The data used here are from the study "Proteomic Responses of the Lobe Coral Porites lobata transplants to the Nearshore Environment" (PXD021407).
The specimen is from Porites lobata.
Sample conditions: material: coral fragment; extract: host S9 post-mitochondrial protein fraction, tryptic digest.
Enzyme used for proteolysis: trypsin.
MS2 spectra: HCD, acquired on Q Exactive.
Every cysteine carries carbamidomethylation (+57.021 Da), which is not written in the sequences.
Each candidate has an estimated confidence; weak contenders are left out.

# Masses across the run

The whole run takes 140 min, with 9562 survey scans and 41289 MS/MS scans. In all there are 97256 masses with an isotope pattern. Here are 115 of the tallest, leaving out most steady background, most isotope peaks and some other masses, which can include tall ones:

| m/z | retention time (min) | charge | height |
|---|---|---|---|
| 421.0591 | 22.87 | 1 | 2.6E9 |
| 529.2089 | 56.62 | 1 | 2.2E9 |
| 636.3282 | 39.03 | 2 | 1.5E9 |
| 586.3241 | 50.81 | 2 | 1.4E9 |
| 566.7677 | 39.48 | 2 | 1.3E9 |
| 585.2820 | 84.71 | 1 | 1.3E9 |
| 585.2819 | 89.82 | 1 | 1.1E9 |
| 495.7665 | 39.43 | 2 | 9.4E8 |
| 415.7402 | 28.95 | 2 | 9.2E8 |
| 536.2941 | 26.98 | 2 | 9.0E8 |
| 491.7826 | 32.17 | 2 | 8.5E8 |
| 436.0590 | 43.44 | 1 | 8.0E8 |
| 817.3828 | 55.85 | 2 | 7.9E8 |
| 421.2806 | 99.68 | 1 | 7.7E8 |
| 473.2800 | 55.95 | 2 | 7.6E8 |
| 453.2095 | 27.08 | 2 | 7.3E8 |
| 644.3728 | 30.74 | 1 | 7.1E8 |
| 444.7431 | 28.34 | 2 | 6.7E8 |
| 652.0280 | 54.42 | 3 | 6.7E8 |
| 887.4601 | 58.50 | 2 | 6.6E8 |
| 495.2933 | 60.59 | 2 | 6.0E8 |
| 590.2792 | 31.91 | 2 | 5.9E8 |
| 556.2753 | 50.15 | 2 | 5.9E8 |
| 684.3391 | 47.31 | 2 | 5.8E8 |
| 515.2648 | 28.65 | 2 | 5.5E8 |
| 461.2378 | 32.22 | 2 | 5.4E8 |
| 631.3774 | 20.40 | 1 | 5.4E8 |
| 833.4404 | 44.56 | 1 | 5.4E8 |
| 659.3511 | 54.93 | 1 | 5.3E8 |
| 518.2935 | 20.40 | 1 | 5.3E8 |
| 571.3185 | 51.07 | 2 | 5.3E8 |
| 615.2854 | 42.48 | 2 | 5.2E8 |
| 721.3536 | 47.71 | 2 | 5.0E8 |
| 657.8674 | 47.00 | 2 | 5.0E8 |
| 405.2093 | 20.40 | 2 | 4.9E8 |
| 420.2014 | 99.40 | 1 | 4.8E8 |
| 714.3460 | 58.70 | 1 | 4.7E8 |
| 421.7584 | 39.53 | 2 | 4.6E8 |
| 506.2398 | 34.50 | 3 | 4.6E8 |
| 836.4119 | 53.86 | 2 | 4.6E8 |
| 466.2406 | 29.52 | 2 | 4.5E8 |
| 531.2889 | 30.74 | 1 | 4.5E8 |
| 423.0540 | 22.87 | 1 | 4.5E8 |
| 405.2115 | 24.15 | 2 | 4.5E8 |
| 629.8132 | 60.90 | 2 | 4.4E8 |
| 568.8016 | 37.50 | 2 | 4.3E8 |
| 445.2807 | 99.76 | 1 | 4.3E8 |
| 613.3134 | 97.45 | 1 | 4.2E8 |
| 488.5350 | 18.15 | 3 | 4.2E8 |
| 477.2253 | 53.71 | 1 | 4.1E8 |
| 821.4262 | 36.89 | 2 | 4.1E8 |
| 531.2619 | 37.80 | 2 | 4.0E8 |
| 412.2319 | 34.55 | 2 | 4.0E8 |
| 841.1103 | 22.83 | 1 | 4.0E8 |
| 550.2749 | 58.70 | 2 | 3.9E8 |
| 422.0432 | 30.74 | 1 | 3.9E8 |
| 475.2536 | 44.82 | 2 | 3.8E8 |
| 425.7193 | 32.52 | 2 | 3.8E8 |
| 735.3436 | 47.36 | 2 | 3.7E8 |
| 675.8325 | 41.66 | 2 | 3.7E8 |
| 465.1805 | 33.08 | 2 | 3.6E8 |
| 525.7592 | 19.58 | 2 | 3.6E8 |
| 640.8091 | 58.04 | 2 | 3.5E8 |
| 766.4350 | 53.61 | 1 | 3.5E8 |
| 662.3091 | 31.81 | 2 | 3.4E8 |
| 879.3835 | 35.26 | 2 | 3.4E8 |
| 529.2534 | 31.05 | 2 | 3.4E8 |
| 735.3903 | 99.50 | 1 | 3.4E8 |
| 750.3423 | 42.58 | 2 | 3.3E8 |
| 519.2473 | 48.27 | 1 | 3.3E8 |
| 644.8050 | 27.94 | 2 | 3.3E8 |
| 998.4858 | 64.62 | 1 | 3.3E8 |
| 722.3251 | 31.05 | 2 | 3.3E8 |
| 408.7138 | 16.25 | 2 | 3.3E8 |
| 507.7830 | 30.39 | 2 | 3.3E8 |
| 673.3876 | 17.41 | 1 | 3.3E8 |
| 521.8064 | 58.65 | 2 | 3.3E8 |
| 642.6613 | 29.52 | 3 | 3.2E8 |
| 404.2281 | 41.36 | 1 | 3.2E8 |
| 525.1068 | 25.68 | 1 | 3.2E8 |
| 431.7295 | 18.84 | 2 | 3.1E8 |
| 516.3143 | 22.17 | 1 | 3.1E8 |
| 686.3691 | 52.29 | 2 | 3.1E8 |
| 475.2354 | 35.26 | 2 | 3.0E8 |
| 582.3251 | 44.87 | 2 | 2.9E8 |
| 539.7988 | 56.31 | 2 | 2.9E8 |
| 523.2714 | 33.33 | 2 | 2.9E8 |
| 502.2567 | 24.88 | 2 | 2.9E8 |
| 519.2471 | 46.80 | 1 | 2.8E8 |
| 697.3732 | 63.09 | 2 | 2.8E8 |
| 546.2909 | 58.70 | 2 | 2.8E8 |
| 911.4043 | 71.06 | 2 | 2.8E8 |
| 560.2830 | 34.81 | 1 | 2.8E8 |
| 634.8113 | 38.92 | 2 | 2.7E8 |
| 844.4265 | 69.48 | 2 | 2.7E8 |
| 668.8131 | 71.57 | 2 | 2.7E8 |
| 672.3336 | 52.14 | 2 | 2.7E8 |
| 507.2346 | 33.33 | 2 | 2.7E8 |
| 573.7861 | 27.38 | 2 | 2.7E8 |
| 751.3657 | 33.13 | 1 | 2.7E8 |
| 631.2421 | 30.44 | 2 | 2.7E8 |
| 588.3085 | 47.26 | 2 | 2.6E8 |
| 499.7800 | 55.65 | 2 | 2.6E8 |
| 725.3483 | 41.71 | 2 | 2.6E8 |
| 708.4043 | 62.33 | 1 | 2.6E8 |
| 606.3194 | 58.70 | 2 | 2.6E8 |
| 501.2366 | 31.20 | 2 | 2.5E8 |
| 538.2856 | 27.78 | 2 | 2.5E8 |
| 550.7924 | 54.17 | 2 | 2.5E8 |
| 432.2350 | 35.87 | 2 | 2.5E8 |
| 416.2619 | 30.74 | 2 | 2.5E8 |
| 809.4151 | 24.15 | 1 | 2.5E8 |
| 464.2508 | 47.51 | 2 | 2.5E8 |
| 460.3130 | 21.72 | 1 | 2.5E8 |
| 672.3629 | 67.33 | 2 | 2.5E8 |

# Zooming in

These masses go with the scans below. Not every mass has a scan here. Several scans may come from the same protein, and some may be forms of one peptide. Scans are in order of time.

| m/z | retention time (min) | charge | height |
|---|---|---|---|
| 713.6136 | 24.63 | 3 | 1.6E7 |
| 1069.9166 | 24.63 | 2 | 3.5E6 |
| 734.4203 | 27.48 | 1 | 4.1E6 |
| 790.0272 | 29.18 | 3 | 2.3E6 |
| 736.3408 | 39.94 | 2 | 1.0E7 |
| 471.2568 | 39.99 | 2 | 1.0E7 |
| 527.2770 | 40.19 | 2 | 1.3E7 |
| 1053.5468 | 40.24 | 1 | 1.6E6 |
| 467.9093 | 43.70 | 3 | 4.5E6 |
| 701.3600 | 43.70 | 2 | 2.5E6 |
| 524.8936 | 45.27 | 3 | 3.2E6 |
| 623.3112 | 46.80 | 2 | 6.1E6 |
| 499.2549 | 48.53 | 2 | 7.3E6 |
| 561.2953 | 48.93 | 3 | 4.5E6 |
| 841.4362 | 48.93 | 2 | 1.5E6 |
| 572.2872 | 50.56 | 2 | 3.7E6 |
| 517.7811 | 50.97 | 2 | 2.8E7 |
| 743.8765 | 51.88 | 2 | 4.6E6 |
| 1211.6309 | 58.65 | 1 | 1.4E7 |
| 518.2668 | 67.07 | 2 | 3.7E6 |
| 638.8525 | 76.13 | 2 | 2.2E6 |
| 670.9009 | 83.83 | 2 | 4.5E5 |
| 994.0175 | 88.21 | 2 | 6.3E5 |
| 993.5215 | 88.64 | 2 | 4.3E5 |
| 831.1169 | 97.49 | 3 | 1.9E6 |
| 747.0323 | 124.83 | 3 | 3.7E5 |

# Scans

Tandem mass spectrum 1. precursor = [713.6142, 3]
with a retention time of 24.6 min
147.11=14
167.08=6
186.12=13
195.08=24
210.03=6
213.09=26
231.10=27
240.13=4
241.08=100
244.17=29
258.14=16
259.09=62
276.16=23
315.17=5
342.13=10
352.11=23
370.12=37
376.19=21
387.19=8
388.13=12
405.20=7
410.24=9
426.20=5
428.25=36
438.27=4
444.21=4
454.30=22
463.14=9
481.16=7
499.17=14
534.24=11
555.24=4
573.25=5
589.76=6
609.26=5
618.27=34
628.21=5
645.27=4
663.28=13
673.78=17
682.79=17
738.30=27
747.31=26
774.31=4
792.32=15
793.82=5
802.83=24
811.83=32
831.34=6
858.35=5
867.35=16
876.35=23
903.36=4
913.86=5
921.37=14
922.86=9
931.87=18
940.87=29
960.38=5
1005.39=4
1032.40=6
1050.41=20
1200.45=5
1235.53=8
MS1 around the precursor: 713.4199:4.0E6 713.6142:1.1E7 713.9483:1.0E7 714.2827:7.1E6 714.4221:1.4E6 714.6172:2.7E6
Proposed sequence: EEEEEEEGKEEEEEEEK [99%]
Marked peaks: y1 147.11, int. GK 186.12, a2 231.10, b2-H2O 241.08, y2-H2O 258.14, b2 259.09, y2 276.16, int. EGK 315.17, b3-H2O 370.12, y3-H2O 387.19, b3 388.13, y3 405.20, int. EEGK 444.21, b4-H2O 499.17, y4 534.24, y9²⁺ 589.76, y10-H2O²⁺ 609.26, y10²⁺ 618.27, b5-H2O 628.21, y5-H2O 645.27, y5 663.28, y11-H2O²⁺ 673.78, y11²⁺ 682.79, y12-H2O²⁺ 738.30, y12²⁺ 747.31, y6-H2O 774.31, y6 792.32, y13-H2O²⁺ 802.83, y13²⁺ 811.83, y14-H2O²⁺ 867.35, y14²⁺ 876.35, y7-H2O 903.36, y7 921.37, y15-H2O²⁺ 931.87, y15²⁺ 940.87, y16²⁺ 1005.39, y8-H2O 1032.40, y8 1050.41, b10-H2O 1200.45, y10 1235.53

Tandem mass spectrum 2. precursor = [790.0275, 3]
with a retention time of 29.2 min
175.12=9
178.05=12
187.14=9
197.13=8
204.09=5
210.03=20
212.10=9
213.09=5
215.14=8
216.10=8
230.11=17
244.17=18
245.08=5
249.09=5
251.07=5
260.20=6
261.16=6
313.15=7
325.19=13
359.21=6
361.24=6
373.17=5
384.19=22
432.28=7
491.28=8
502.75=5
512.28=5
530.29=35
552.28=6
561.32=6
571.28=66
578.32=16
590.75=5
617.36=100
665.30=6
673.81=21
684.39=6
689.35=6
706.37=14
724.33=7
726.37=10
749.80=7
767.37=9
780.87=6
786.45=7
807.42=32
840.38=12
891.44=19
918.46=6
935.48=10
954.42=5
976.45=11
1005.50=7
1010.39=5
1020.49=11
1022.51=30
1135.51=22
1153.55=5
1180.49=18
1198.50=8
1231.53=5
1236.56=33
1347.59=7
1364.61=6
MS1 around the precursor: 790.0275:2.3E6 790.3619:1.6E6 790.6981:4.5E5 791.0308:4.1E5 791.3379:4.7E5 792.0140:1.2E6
Proposed sequence: not identified

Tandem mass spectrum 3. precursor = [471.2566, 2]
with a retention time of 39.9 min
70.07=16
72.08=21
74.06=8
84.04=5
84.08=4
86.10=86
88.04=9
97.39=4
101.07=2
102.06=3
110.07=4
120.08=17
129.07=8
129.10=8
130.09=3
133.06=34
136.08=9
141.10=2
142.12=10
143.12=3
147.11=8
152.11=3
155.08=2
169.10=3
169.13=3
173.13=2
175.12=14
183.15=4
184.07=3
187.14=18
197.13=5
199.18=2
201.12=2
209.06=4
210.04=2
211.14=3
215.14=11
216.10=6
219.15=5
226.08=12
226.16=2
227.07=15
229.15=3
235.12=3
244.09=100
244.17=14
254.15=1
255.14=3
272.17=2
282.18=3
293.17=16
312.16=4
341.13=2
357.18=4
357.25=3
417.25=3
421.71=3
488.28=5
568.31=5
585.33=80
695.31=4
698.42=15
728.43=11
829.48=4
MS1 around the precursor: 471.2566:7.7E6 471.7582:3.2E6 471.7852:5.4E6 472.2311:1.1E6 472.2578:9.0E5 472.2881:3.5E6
Proposed sequence: DQLPAIER [98%]
Marked peaks: Imm-P 70.07, Imm-E-H2O 84.04, Imm-L/I 86.10, a1 88.04, Imm-Q 101.07, Imm-E 102.06, int. PA-CO 141.10, int. PA 169.10, y1 175.12, int. LP-CO 183.15, int. LP 211.14, a2 216.10, b2-H2O 226.08, b2-NH3 227.07, b2 244.09, int. LPA 282.18, y5²⁺ 293.17, b3 357.18, y3 417.25, y4 488.28, y5-NH3 568.31, y5 585.33, y6 698.42

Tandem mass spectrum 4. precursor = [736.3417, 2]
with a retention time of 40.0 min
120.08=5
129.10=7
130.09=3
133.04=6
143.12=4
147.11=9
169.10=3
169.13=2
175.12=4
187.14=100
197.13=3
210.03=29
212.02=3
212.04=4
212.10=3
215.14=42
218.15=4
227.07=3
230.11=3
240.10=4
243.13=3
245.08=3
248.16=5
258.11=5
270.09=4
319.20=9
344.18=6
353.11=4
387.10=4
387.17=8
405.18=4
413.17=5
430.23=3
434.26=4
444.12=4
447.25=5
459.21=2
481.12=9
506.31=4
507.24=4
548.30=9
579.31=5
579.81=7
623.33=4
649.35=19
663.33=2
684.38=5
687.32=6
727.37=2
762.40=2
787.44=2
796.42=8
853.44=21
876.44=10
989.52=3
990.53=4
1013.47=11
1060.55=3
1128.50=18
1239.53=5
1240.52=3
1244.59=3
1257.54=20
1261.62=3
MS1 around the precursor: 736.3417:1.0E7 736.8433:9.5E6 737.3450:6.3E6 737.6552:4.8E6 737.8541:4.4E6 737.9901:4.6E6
Proposed sequence: TLEDCGFTTQTAK [99%]
Marked peaks: Imm-F 120.08, y1-H2O 129.10, y1-NH3 130.09, Imm-C(cam) 133.04, y1 147.11, a2 187.14, b2-H2O 197.13, int. TQ-H2O 212.10, b2 215.14, y2 218.15, int. ED-H2O 227.07, int. TQ 230.11, int. LE 243.13, int. ED 245.08, y3 319.20, b3 344.18, y4-NH3 430.23, y4 447.25, b4 459.21, y9²⁺ 507.24, y5 548.30, y6 649.35, y7 796.42, y8 853.44, y9 1013.47, y10 1128.50, y11-H2O 1239.53, y11-NH3 1240.52, y11 1257.54

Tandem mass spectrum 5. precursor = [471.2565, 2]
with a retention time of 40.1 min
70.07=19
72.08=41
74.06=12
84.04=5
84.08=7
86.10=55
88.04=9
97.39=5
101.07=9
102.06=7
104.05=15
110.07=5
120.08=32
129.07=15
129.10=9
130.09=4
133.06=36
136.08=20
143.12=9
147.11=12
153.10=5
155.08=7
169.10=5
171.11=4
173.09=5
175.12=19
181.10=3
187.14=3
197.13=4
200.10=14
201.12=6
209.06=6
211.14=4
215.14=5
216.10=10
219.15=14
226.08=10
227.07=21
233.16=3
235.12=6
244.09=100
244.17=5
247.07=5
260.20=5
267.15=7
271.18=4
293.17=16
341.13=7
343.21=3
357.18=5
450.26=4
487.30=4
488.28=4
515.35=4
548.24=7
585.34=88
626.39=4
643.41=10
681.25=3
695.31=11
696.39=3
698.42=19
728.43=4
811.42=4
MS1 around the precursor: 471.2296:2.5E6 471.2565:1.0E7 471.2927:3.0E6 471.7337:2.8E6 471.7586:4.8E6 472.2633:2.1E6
Same precursor as scan 3 and at about the same time. The peaks in common include scan 3's b2, b3, y1, y4, y5, y5²⁺ and y6.
Proposed sequence: DQLPAIER [90%]
Marked peaks: Imm-P 70.07, Imm-E-H2O 84.04, Imm-L/I 86.10, a1 88.04, Imm-Q 101.07, Imm-E 102.06, int. PA 169.10, y1 175.12, int. LP 211.14, a2 216.10, b2-H2O 226.08, b2-NH3 227.07, b2 244.09, y5²⁺ 293.17, b3 357.18, y4 488.28, y5 585.34, y6 698.42

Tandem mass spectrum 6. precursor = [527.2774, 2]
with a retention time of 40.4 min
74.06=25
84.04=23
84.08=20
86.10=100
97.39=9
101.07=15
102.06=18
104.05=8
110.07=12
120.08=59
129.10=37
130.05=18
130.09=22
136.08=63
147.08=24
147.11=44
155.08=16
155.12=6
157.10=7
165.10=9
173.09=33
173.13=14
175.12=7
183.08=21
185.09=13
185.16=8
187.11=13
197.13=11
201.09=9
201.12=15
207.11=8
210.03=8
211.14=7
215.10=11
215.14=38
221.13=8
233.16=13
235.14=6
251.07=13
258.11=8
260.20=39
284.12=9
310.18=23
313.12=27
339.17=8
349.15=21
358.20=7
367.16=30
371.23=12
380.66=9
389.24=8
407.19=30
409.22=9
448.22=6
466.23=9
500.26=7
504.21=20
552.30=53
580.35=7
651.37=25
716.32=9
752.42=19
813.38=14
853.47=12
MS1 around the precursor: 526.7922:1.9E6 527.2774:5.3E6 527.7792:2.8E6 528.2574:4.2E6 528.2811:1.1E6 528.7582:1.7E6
Proposed sequence: EATTVYELK [99%]
Marked peaks: Imm-T 74.06, Imm-E-H2O 84.04, Imm-K-NH3 84.08, Imm-L/I 86.10, a1 102.06, y1-H2O 129.10, y1-NH3 130.09, Imm-Y 136.08, y1 147.11, a2 173.09, int. TV-CO 173.13, b2-H2O 183.08, b2 201.09, int. TV 201.12, y2 260.20, b3-H2O 284.12, y3-H2O 371.23, y3 389.24, y4 552.30, y5 651.37, y6 752.42, y7 853.47

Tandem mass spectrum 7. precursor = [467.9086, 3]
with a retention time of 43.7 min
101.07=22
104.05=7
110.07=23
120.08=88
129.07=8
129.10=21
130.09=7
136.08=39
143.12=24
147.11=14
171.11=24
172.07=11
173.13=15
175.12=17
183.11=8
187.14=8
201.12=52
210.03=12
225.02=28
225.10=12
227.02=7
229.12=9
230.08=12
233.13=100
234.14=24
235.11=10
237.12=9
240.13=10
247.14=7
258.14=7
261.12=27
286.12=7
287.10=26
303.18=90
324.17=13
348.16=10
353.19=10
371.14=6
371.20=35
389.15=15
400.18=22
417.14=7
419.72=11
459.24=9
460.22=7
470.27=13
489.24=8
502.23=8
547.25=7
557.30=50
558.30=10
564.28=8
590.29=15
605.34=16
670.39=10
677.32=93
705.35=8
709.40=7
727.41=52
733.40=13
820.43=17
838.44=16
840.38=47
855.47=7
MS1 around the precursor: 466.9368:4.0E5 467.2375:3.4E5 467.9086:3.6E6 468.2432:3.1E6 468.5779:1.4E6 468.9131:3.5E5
Proposed sequence: LGNDFQGLSVHSK [99%]
Marked peaks: Imm-Q 101.07, Imm-H 110.07, Imm-F 120.08, y1-H2O 129.10, y1-NH3 130.09, a2 143.12, y1 147.11, b2 171.11, y2 234.14, int. GLS-H2O 240.13, int. GLS 258.14, int. GND 287.10, int. SVH 324.17, y3-H2O 353.19, y3 371.20, b4 400.18, y8-NH3²⁺ 419.72, y4 470.27, b5 547.25, y5 557.30, y6 670.39, y7-H2O 709.40, y7 727.41, y8-NH3 838.44, y8 855.47

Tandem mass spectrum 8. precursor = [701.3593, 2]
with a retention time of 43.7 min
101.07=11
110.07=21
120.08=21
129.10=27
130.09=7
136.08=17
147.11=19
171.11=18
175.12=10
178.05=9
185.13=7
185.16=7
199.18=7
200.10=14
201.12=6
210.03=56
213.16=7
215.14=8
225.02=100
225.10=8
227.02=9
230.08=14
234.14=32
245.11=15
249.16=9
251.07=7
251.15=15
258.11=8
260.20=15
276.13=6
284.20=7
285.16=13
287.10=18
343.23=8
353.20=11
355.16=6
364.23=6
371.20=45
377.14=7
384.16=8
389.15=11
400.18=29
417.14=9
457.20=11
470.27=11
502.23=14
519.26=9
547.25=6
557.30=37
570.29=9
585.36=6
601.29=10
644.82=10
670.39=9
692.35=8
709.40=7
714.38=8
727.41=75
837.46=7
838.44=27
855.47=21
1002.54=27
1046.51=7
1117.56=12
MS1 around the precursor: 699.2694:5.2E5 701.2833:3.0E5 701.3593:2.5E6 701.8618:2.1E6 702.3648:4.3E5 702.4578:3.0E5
Same neutral mass as scan 7, at another charge and at about the same time. Recurring here: that scan's y1, y2, y3, y4, y5, y6, y7 and y8.
Proposed sequence: LGNDFQGLSVHSK [99%]
Marked peaks: Imm-Q 101.07, Imm-H 110.07, Imm-F 120.08, y1-H2O 129.10, y1-NH3 130.09, y1 147.11, b2 171.11, int. LS 201.12, int. HS 225.10, int. ND 230.08, y2 234.14, int. FQ 276.13, b3 285.16, int. GND 287.10, y3-H2O 353.20, y3 371.20, int. NDF 377.14, b4 400.18, y4 470.27, a5 519.26, b5 547.25, y5 557.30, y12²⁺ 644.82, y6 670.39, precursor-H2O²⁺ 692.35, y7-H2O 709.40, y7 727.41, y8-H2O 837.46, y8-NH3 838.44, y8 855.47, y9 1002.54, y10 1117.56

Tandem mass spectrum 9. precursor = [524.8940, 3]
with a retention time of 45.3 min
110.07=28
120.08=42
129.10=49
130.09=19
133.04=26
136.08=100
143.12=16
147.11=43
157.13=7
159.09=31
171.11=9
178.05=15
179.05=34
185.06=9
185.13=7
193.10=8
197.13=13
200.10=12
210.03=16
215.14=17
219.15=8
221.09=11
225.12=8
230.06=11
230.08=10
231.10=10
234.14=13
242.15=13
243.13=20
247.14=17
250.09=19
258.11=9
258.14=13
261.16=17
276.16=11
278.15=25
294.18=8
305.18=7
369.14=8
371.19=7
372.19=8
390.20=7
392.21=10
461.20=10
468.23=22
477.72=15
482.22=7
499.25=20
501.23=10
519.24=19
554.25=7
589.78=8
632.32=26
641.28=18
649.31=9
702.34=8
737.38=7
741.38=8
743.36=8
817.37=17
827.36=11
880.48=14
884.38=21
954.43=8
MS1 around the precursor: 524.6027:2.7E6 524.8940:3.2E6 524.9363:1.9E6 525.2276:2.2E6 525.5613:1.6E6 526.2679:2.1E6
Proposed sequence: CDTELHDFYSASK [75%]
Marked peaks: Imm-H 110.07, Imm-F 120.08, y1-H2O 129.10, y1-NH3 130.09, a1 133.04, Imm-Y 136.08, y1 147.11, y2 234.14, y3 305.18, y4 392.21, y8²⁺ 477.72, y10-H2O²⁺ 589.78, y11²⁺ 649.31, y6 702.34, y7 817.37, y8 954.43

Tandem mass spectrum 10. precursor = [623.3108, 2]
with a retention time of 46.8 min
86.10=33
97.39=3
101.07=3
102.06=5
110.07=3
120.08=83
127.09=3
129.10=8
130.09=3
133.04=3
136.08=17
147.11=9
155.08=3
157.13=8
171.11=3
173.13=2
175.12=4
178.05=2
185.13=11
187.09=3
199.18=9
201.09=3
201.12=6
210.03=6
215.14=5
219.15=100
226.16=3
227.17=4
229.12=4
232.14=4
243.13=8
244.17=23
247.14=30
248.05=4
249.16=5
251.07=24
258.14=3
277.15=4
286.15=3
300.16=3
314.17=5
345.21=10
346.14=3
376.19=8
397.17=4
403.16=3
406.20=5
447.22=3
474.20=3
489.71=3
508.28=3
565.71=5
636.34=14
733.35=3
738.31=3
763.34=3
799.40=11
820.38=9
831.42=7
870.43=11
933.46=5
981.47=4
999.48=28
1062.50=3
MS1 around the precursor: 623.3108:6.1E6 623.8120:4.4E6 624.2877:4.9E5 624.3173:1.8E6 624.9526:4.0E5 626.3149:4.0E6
Proposed sequence: FVEAYGAYTPK [99%]
Marked peaks: Imm-E 102.06, Imm-F 120.08, y1-H2O 129.10, y1-NH3 130.09, Imm-Y 136.08, y1 147.11, int. EA 201.09, int. VE-CO 201.12, a2 219.15, y2-H2O 226.16, int. VE 229.12, y2 244.17, b2 247.14, int. VEA 300.16, y3 345.21, b3 376.19, b4 447.22, y4 508.28, y6 636.34, y7 799.40, y8 870.43, y9-H2O 981.47, y9 999.48

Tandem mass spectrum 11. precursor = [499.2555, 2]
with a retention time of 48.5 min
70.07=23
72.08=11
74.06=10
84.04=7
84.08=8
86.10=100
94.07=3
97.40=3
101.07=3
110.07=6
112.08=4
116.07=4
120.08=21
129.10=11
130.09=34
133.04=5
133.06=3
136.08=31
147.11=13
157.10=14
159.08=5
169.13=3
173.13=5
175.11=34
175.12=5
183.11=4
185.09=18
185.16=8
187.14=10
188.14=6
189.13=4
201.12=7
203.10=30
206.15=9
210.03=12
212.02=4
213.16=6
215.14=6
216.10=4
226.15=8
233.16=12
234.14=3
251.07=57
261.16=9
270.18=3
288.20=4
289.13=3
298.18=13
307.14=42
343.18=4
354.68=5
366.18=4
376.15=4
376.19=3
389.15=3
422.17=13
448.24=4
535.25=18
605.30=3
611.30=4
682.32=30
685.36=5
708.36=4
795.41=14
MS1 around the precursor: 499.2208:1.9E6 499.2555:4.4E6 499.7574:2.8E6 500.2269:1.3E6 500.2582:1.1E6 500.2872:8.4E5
Proposed sequence: TTIFLDCK [99%]
Marked peaks: a1 74.06, Imm-K-NH3 84.08, Imm-L/I 86.10, Imm-F 120.08, y1-H2O 129.10, y1-NH3 130.09, Imm-C(cam) 133.04, y1 147.11, a2 175.11, b2-H2O 185.09, int. TI-CO 187.14, b2 203.10, int. TI 215.14, int. IF-CO 233.16, int. IF 261.16, y2-H2O 289.13, b3-H2O 298.18, y2 307.14, int. FLD 376.19, int. LDC 389.15, y3 422.17, y4 535.25, y5 682.32, y6 795.41

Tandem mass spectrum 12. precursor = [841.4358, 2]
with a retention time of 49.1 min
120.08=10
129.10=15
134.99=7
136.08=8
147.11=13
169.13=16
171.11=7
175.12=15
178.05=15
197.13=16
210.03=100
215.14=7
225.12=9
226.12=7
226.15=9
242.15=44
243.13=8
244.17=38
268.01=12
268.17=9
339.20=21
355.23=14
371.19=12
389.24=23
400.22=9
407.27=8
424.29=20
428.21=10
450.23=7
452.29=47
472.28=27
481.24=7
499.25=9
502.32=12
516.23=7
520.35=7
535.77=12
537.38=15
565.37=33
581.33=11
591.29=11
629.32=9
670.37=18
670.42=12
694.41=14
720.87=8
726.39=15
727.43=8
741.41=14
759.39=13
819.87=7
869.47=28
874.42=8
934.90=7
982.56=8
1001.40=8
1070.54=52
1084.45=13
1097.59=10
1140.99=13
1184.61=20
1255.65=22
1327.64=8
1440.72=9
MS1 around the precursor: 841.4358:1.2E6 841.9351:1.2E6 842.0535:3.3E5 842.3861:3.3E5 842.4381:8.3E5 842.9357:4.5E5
Proposed sequence: IQLEQPVDHATAFGR [85%]
Marked peaks: Imm-F 120.08, y1 175.12, b2-NH3 225.12, b2 242.15, b3 355.23, y7-H2O²⁺ 371.19, int. QLEQ 499.25, y10²⁺ 535.77, y11-NH3²⁺ 591.29, y13²⁺ 720.87, y7 759.39, y8 874.42, y10 1070.54, y12 1327.64, y13 1440.72

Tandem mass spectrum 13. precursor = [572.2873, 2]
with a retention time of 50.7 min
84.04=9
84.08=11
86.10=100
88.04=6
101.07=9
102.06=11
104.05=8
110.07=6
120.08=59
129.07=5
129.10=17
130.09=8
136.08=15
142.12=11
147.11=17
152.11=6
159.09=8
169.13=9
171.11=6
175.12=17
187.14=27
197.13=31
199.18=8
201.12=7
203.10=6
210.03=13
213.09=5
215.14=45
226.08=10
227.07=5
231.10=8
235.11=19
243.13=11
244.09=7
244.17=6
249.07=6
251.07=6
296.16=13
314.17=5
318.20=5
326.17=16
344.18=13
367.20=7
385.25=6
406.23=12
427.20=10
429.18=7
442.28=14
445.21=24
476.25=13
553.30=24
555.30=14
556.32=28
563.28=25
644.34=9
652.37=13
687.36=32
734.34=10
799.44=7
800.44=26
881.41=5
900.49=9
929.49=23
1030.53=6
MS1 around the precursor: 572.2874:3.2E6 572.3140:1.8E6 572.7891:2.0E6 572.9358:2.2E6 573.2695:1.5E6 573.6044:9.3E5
Proposed sequence: QDTFVFSTAK [99%]
Marked peaks: Imm-Q-NH3 84.04, Imm-K-NH3 84.08, Imm-D 88.04, a1 101.07, Imm-F 120.08, y1-H2O 129.10, y1-NH3 130.09, y1 147.11, y2-NH3 201.12, b2-H2O 226.08, b2-NH3 227.07, b2 244.09, y4 406.23, y5 553.30, precursor-H2O²⁺ 563.28, y6 652.37, y7 799.44, y8 900.49

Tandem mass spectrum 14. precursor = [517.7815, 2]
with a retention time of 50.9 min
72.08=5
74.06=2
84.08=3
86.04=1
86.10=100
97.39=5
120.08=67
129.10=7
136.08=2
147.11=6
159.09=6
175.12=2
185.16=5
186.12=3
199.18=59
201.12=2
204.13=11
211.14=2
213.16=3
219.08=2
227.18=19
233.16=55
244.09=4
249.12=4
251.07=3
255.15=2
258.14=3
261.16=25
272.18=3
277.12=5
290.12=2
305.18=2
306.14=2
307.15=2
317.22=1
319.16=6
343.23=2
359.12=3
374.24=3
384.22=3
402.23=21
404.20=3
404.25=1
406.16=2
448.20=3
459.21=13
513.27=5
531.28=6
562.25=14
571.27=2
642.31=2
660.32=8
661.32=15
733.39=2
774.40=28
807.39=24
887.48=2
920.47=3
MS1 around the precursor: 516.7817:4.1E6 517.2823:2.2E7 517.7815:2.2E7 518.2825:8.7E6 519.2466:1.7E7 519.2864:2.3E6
Proposed sequence: FLLVNEDGK [99%]
Marked peaks: Imm-V 72.08, Imm-K-NH3 84.08, Imm-L/I 86.10, Imm-F 120.08, y1-H2O 129.10, y1 147.11, int. LV-CO 185.16, y2-H2O 186.12, int. LL-CO 199.18, y2 204.13, int. LV 213.16, int. LL 227.18, a2 233.16, int. NE 244.09, b2 261.16, y3 319.16, int. NED 359.12, b3 374.24, y4 448.20, y5 562.25, y6 661.32, y7 774.40, y8 887.48

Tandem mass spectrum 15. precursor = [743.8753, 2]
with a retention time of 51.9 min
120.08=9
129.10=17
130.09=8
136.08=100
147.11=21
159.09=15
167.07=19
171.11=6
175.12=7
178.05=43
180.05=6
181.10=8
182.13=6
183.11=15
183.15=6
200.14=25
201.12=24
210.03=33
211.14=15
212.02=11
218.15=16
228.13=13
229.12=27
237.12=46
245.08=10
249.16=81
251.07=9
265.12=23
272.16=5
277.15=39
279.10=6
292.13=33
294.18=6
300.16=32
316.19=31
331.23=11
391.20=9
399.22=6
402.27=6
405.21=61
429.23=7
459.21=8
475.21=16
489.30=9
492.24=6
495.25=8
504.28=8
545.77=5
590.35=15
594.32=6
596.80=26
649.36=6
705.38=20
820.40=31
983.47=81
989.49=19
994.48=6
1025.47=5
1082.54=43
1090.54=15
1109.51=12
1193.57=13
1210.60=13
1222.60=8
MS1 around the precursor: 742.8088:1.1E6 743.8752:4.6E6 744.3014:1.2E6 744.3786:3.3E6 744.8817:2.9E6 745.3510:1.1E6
Proposed sequence: LYQVYDDTSALAK [99%]
Marked peaks: y1-H2O 129.10, y1-NH3 130.09, Imm-Y 136.08, y1 147.11, y2-H2O 200.14, y2-NH3 201.12, y2 218.15, int. QV 228.13, a2 249.16, int. SAL 272.16, b2 277.15, int. YD 279.10, int. YQ 292.13, y3 331.23, int. YQV 391.20, y4 402.27, b3 405.21, y5 489.30, y9²⁺ 492.24, b4 504.28, y6 590.35, y11-H2O²⁺ 596.80, y7 705.38, y8 820.40, y9 983.47, y10 1082.54, y11-NH3 1193.57, y11 1210.60

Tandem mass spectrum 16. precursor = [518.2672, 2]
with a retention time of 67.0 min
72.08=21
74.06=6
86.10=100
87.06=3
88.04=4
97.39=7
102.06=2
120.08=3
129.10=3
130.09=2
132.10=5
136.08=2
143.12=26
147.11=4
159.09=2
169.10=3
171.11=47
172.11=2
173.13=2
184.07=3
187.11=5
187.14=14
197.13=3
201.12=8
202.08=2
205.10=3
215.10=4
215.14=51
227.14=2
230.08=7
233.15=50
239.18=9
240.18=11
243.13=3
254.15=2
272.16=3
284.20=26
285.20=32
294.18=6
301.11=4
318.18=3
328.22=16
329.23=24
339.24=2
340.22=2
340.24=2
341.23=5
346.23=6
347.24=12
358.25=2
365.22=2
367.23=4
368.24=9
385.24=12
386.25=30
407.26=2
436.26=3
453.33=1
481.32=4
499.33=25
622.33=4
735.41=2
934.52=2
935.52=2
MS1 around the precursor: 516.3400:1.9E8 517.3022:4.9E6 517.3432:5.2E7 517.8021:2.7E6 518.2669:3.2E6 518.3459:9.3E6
Proposed sequence: NDALWAAFK [99%]
Marked peaks: Imm-L/I 86.10, a1 87.06, Imm-D 88.04, Imm-F 120.08, y1-H2O 129.10, y1-NH3 130.09, y1 147.11, Imm-W 159.09, a2 202.08, b2 230.08, y2 294.18, b3 301.11, y3 365.22, y4 436.26, y5 622.33, y6 735.41

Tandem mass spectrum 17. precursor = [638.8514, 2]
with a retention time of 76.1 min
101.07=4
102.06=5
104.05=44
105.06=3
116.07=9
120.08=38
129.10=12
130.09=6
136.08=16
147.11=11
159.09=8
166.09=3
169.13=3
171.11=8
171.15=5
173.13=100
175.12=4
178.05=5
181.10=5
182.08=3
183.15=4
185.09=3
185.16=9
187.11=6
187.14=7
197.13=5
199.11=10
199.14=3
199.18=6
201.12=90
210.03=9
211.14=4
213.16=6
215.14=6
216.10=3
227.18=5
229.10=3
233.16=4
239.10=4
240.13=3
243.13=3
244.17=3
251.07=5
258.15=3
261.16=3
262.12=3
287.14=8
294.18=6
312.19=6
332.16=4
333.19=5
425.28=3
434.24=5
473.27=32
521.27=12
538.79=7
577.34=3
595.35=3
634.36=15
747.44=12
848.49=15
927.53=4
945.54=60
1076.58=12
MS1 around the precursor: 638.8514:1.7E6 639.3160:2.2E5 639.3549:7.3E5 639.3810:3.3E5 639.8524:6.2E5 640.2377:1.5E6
Proposed sequence: SIMPTILSTWK [99%]
Marked peaks: Imm-M 104.05, y1-H2O 129.10, y1-NH3 130.09, y1 147.11, Imm-W 159.09, int. PT-CO 171.11, a2 173.13, int. PT-H2O 181.10, int. TI-CO 187.14, int. TI-H2O 197.13, int. PT 199.11, int. IL-CO 199.18, b2 201.12, int. TI 215.14, int. IL 227.18, int. MP 229.10, int. PTI-H2O 294.18, int. PTI 312.19, b3 332.16, y2 333.19, int. PTIL 425.28, y3 434.24, y8²⁺ 473.27, y4 521.27, y9²⁺ 538.79, y5 634.36, y6 747.44, y7 848.49, y8-H2O 927.53, y8 945.54, y9 1076.58

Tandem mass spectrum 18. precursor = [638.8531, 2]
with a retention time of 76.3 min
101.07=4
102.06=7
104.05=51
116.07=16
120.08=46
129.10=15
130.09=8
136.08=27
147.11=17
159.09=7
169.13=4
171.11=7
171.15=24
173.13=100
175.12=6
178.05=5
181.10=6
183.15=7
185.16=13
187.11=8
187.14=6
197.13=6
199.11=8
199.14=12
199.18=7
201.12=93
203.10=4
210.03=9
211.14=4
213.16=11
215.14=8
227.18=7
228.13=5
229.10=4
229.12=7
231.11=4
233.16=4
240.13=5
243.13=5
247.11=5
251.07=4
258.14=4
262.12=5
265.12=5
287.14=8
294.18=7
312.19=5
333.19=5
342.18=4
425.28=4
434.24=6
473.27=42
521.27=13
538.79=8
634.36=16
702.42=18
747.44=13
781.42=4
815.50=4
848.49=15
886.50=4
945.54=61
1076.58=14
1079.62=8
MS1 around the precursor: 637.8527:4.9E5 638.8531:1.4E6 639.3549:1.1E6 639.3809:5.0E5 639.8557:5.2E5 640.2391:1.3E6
Same precursor as scan 17 and at about the same time. Shared peaks include scan 17's y4, y5, y6, y7, y8, y8²⁺, y9 and y9²⁺.
Proposed sequence: SIMPTILSTWK [99%]
Marked peaks: Imm-M 104.05, y1-H2O 129.10, y1-NH3 130.09, y1 147.11, Imm-W 159.09, int. PT-CO 171.11, a2 173.13, int. PT-H2O 181.10, int. TI-CO 187.14, int. TI-H2O 197.13, int. PT 199.11, int. IL-CO 199.18, b2 201.12, int. TI 215.14, int. IL 227.18, int. MP 229.10, int. PTI-H2O 294.18, int. PTI 312.19, y2 333.19, int. IMP 342.18, int. PTIL 425.28, y3 434.24, y8²⁺ 473.27, y4 521.27, y9²⁺ 538.79, y5 634.36, y6 747.44, y7 848.49, y8 945.54, y9 1076.58

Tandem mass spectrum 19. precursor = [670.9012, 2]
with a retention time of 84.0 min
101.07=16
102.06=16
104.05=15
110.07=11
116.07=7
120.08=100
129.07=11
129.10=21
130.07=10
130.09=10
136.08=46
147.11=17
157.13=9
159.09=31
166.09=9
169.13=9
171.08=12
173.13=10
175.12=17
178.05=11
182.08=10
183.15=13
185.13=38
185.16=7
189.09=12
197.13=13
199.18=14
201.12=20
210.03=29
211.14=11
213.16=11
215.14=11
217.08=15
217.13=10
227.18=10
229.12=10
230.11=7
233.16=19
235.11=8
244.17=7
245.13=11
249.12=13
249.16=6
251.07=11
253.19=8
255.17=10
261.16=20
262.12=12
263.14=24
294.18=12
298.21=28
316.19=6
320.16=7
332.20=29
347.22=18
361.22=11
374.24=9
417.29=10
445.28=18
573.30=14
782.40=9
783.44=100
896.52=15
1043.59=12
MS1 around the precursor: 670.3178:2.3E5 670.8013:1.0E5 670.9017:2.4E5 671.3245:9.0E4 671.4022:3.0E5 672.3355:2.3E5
Proposed sequence: IALFLPLPDVSR [95%]
Marked peaks: Imm-F 120.08, a2 157.13, y1 175.12, b2 185.13, b3 298.21, int. ALF 332.20, y3 361.22, int. LFL 374.24, a4 417.29, b4 445.28, y5 573.30, y7 783.44, y8 896.52, y9 1043.59

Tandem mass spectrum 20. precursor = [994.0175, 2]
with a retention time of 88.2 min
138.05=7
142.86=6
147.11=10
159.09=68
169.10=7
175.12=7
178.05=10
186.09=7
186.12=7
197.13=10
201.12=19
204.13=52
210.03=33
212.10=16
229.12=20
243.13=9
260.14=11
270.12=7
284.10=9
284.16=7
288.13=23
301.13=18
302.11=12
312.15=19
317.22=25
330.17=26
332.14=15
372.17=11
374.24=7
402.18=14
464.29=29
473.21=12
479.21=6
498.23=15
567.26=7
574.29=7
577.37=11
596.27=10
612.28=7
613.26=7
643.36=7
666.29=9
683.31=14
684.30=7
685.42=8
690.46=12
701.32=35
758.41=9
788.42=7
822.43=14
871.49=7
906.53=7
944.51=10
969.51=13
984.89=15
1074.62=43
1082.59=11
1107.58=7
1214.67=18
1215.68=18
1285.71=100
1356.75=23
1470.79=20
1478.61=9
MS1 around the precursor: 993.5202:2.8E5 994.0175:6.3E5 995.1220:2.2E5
Proposed sequence: DLTWNAPNPATDLLFIGK as its M+1 isotope [90%]
Marked peaks: y1 147.11, Imm-W 159.09, int. AP 169.10, int. NA 186.09, y2-H2O 186.12, a2 201.12, y2 204.13, int. PN 212.10, b2 229.12, int. TW-CO 260.14, int. TW-H2O 270.12, int. TW 288.13, int. WN 301.13, b3-H2O 312.15, y3 317.22, b3 330.17, int. WNA 372.17, int. LLF 374.24, int. TWN 402.18, y4 464.29, int. TWNA 473.21, b4-H2O 498.23, y5 577.37, int. PNPATD 596.27, b5-H2O 612.28, b5-NH3 613.26, y12²⁺ 643.36, b6-H2O 683.31, b6-NH3 684.30, y6 690.46, b6 701.32, y8 906.53, y10 1074.62, y12 1285.71, y13 1356.75, y14 1470.79

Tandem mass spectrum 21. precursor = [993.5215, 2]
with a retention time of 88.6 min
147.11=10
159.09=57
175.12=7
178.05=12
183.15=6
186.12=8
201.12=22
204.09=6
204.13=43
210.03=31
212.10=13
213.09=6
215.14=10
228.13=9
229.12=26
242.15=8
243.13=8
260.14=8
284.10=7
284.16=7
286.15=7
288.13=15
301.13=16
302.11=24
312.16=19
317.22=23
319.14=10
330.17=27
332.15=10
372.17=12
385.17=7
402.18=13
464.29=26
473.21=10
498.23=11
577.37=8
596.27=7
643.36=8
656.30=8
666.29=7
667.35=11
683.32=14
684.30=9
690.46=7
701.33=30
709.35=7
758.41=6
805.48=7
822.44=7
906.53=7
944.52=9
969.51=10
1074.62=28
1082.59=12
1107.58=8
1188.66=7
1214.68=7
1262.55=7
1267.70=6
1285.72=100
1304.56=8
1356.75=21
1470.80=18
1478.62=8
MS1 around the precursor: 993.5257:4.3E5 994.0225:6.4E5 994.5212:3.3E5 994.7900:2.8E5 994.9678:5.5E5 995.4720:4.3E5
Proposed sequence: DLTWNAPNPATDLLFIGK [99%]
Marked peaks: y1 147.11, Imm-W 159.09, y2-H2O 186.12, a2 201.12, y2 204.13, int. PN 212.10, int. LT 215.14, b2 229.12, int. TW-CO 260.14, int. TW 288.13, int. WN 301.13, b3-H2O 312.16, y3 317.22, b3 330.17, int. WNA 372.17, int. PATD 385.17, int. TWN 402.18, y4 464.29, int. TWNA 473.21, b4-H2O 498.23, y5 577.37, int. PNPATD 596.27, y12²⁺ 643.36, b6-H2O 683.32, b6-NH3 684.30, y6 690.46, b6 701.33, y7 805.48, y8 906.53, y10 1074.62, y11 1188.66, y12-H2O 1267.70, y12 1285.72, y13 1356.75, y14 1470.80

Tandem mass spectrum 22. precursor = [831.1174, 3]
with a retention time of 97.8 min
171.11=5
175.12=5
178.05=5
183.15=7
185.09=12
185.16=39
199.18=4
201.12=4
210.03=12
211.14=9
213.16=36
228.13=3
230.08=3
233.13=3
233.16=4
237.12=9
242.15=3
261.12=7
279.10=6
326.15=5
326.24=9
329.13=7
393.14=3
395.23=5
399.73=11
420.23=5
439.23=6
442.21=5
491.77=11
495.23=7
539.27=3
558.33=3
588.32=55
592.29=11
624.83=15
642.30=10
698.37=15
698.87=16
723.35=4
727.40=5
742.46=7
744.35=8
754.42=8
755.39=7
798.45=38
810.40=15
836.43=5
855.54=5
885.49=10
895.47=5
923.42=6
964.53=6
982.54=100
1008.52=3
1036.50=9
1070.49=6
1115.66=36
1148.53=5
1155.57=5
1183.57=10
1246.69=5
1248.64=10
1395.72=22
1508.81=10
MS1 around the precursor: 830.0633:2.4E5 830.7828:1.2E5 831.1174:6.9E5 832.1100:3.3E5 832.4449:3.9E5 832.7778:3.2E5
Proposed sequence: not identified
Some peaks fit a peptide that may have been co-isolated: VIIYQHPPWNFIPSPLPACIK [z=3] - b2 213.16, b3 326.24, y3 420.23, y5 588.32, b6 754.42, y7 798.45, y8 885.49, y9 982.54, b11 1395.72, b12 1508.81

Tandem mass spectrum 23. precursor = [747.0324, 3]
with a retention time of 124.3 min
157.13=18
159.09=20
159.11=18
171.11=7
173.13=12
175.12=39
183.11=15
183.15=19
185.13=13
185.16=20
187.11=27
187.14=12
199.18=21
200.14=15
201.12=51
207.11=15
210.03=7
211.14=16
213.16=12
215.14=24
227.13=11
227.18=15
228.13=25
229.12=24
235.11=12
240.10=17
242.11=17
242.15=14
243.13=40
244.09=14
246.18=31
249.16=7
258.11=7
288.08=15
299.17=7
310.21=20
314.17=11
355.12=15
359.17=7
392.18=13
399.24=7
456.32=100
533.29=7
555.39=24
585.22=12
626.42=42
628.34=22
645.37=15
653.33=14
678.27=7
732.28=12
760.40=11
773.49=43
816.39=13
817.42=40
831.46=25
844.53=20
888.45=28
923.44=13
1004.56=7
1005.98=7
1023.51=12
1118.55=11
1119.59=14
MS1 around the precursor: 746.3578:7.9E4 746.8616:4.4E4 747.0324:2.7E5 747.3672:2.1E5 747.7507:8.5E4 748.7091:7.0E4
Proposed sequence: no peptide assigned

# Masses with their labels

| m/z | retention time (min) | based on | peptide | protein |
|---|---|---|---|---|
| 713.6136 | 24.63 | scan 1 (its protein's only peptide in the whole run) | EEEEEEEGKEEEEEEEK | Uncharacterized protein (A0ABN8MY22) (rests on one peptide) |
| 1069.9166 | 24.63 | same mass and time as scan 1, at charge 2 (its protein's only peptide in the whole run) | EEEEEEEGKEEEEEEEK | Uncharacterized protein (A0ABN8MY22) (rests on one peptide) |
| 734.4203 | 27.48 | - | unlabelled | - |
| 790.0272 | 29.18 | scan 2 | unlabelled | - |
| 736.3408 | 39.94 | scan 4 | TLEDCGFTTQTAK | Ubiquitin-like domain-containing protein (A0ABN8NGH3) |
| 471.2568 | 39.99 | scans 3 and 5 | DQLPAIER | VOC domain-containing protein (A0ABN8NH08) |
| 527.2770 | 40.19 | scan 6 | EATTVYELK | Ubiquitin-like domain-containing protein (A0ABN8NGH3) |
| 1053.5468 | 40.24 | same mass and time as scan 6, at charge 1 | EATTVYELK | Ubiquitin-like domain-containing protein (A0ABN8NGH3) |
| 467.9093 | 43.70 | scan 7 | LGNDFQGLSVHSK | VOC domain-containing protein (A0ABN8NH08) |
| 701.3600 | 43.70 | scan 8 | LGNDFQGLSVHSK | VOC domain-containing protein (A0ABN8NH08) |
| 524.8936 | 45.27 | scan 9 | CDTELHDFYSASK (uncertain) | - |
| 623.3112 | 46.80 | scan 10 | FVEAYGAYTPK | Uncharacterized protein (A0ABN8PUV1) |
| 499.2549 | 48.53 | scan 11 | TTIFLDCK | Ubiquitin-like domain-containing protein (A0ABN8NGH3) |
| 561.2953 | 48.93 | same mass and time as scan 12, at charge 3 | IQLEQPVDHATAFGR | VOC domain-containing protein (A0ABN8NH08) |
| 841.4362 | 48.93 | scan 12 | IQLEQPVDHATAFGR | VOC domain-containing protein (A0ABN8NH08) |
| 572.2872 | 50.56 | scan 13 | QDTFVFSTAK | Uncharacterized protein (A0ABN8PUV1) |
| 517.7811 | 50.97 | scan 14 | FLLVNEDGK | VOC domain-containing protein (A0ABN8NH08) |
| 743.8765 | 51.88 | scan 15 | LYQVYDDTSALAK | Uncharacterized protein (A0ABN8PUV1) |
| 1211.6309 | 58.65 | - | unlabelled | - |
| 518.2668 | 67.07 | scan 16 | NDALWAAFK | Uncharacterized protein (A0ABN8PUV1) |
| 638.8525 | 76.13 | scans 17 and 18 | SIMPTILSTWK | Uncharacterized protein (A0ABN8PUV1) |
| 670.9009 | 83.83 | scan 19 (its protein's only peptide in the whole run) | IALFLPLPDVSR | F-box domain-containing protein (A0ABN8MVG3) (rests on one peptide) |
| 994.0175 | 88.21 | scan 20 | DLTWNAPNPATDLLFIGK as its M+1 isotope | Uncharacterized protein (A0ABN8PUV1) |
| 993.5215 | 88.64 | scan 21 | DLTWNAPNPATDLLFIGK | Uncharacterized protein (A0ABN8PUV1) |
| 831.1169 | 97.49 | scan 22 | unlabelled | - |
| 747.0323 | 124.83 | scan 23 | unlabelled | - |

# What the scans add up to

- Scans 3, 5, 7, 8, 12 and 14: 4 peptides of VOC domain-containing protein (PLOB_00017584, A0ABN8NH08). These scans cover residues 82-94, 125-133, 184-198 and 206-213 of its 293 residues.
- Scans 4, 6 and 11: 3 peptides of Ubiquitin-like domain-containing protein (PLOB_00011447, A0ABN8NGH3). These scans cover residues 7-23 and 51-63 of its 111 residues.
- Scans 10, 13, 15, 16, 17, 18, 20 and 21: 6 peptides of Uncharacterized protein (PLOB_00048554, A0ABN8PUV1). These scans cover residues 167-176, 501-513, 547-557, 566-574, 870-880 and 891-908 of its 983 residues.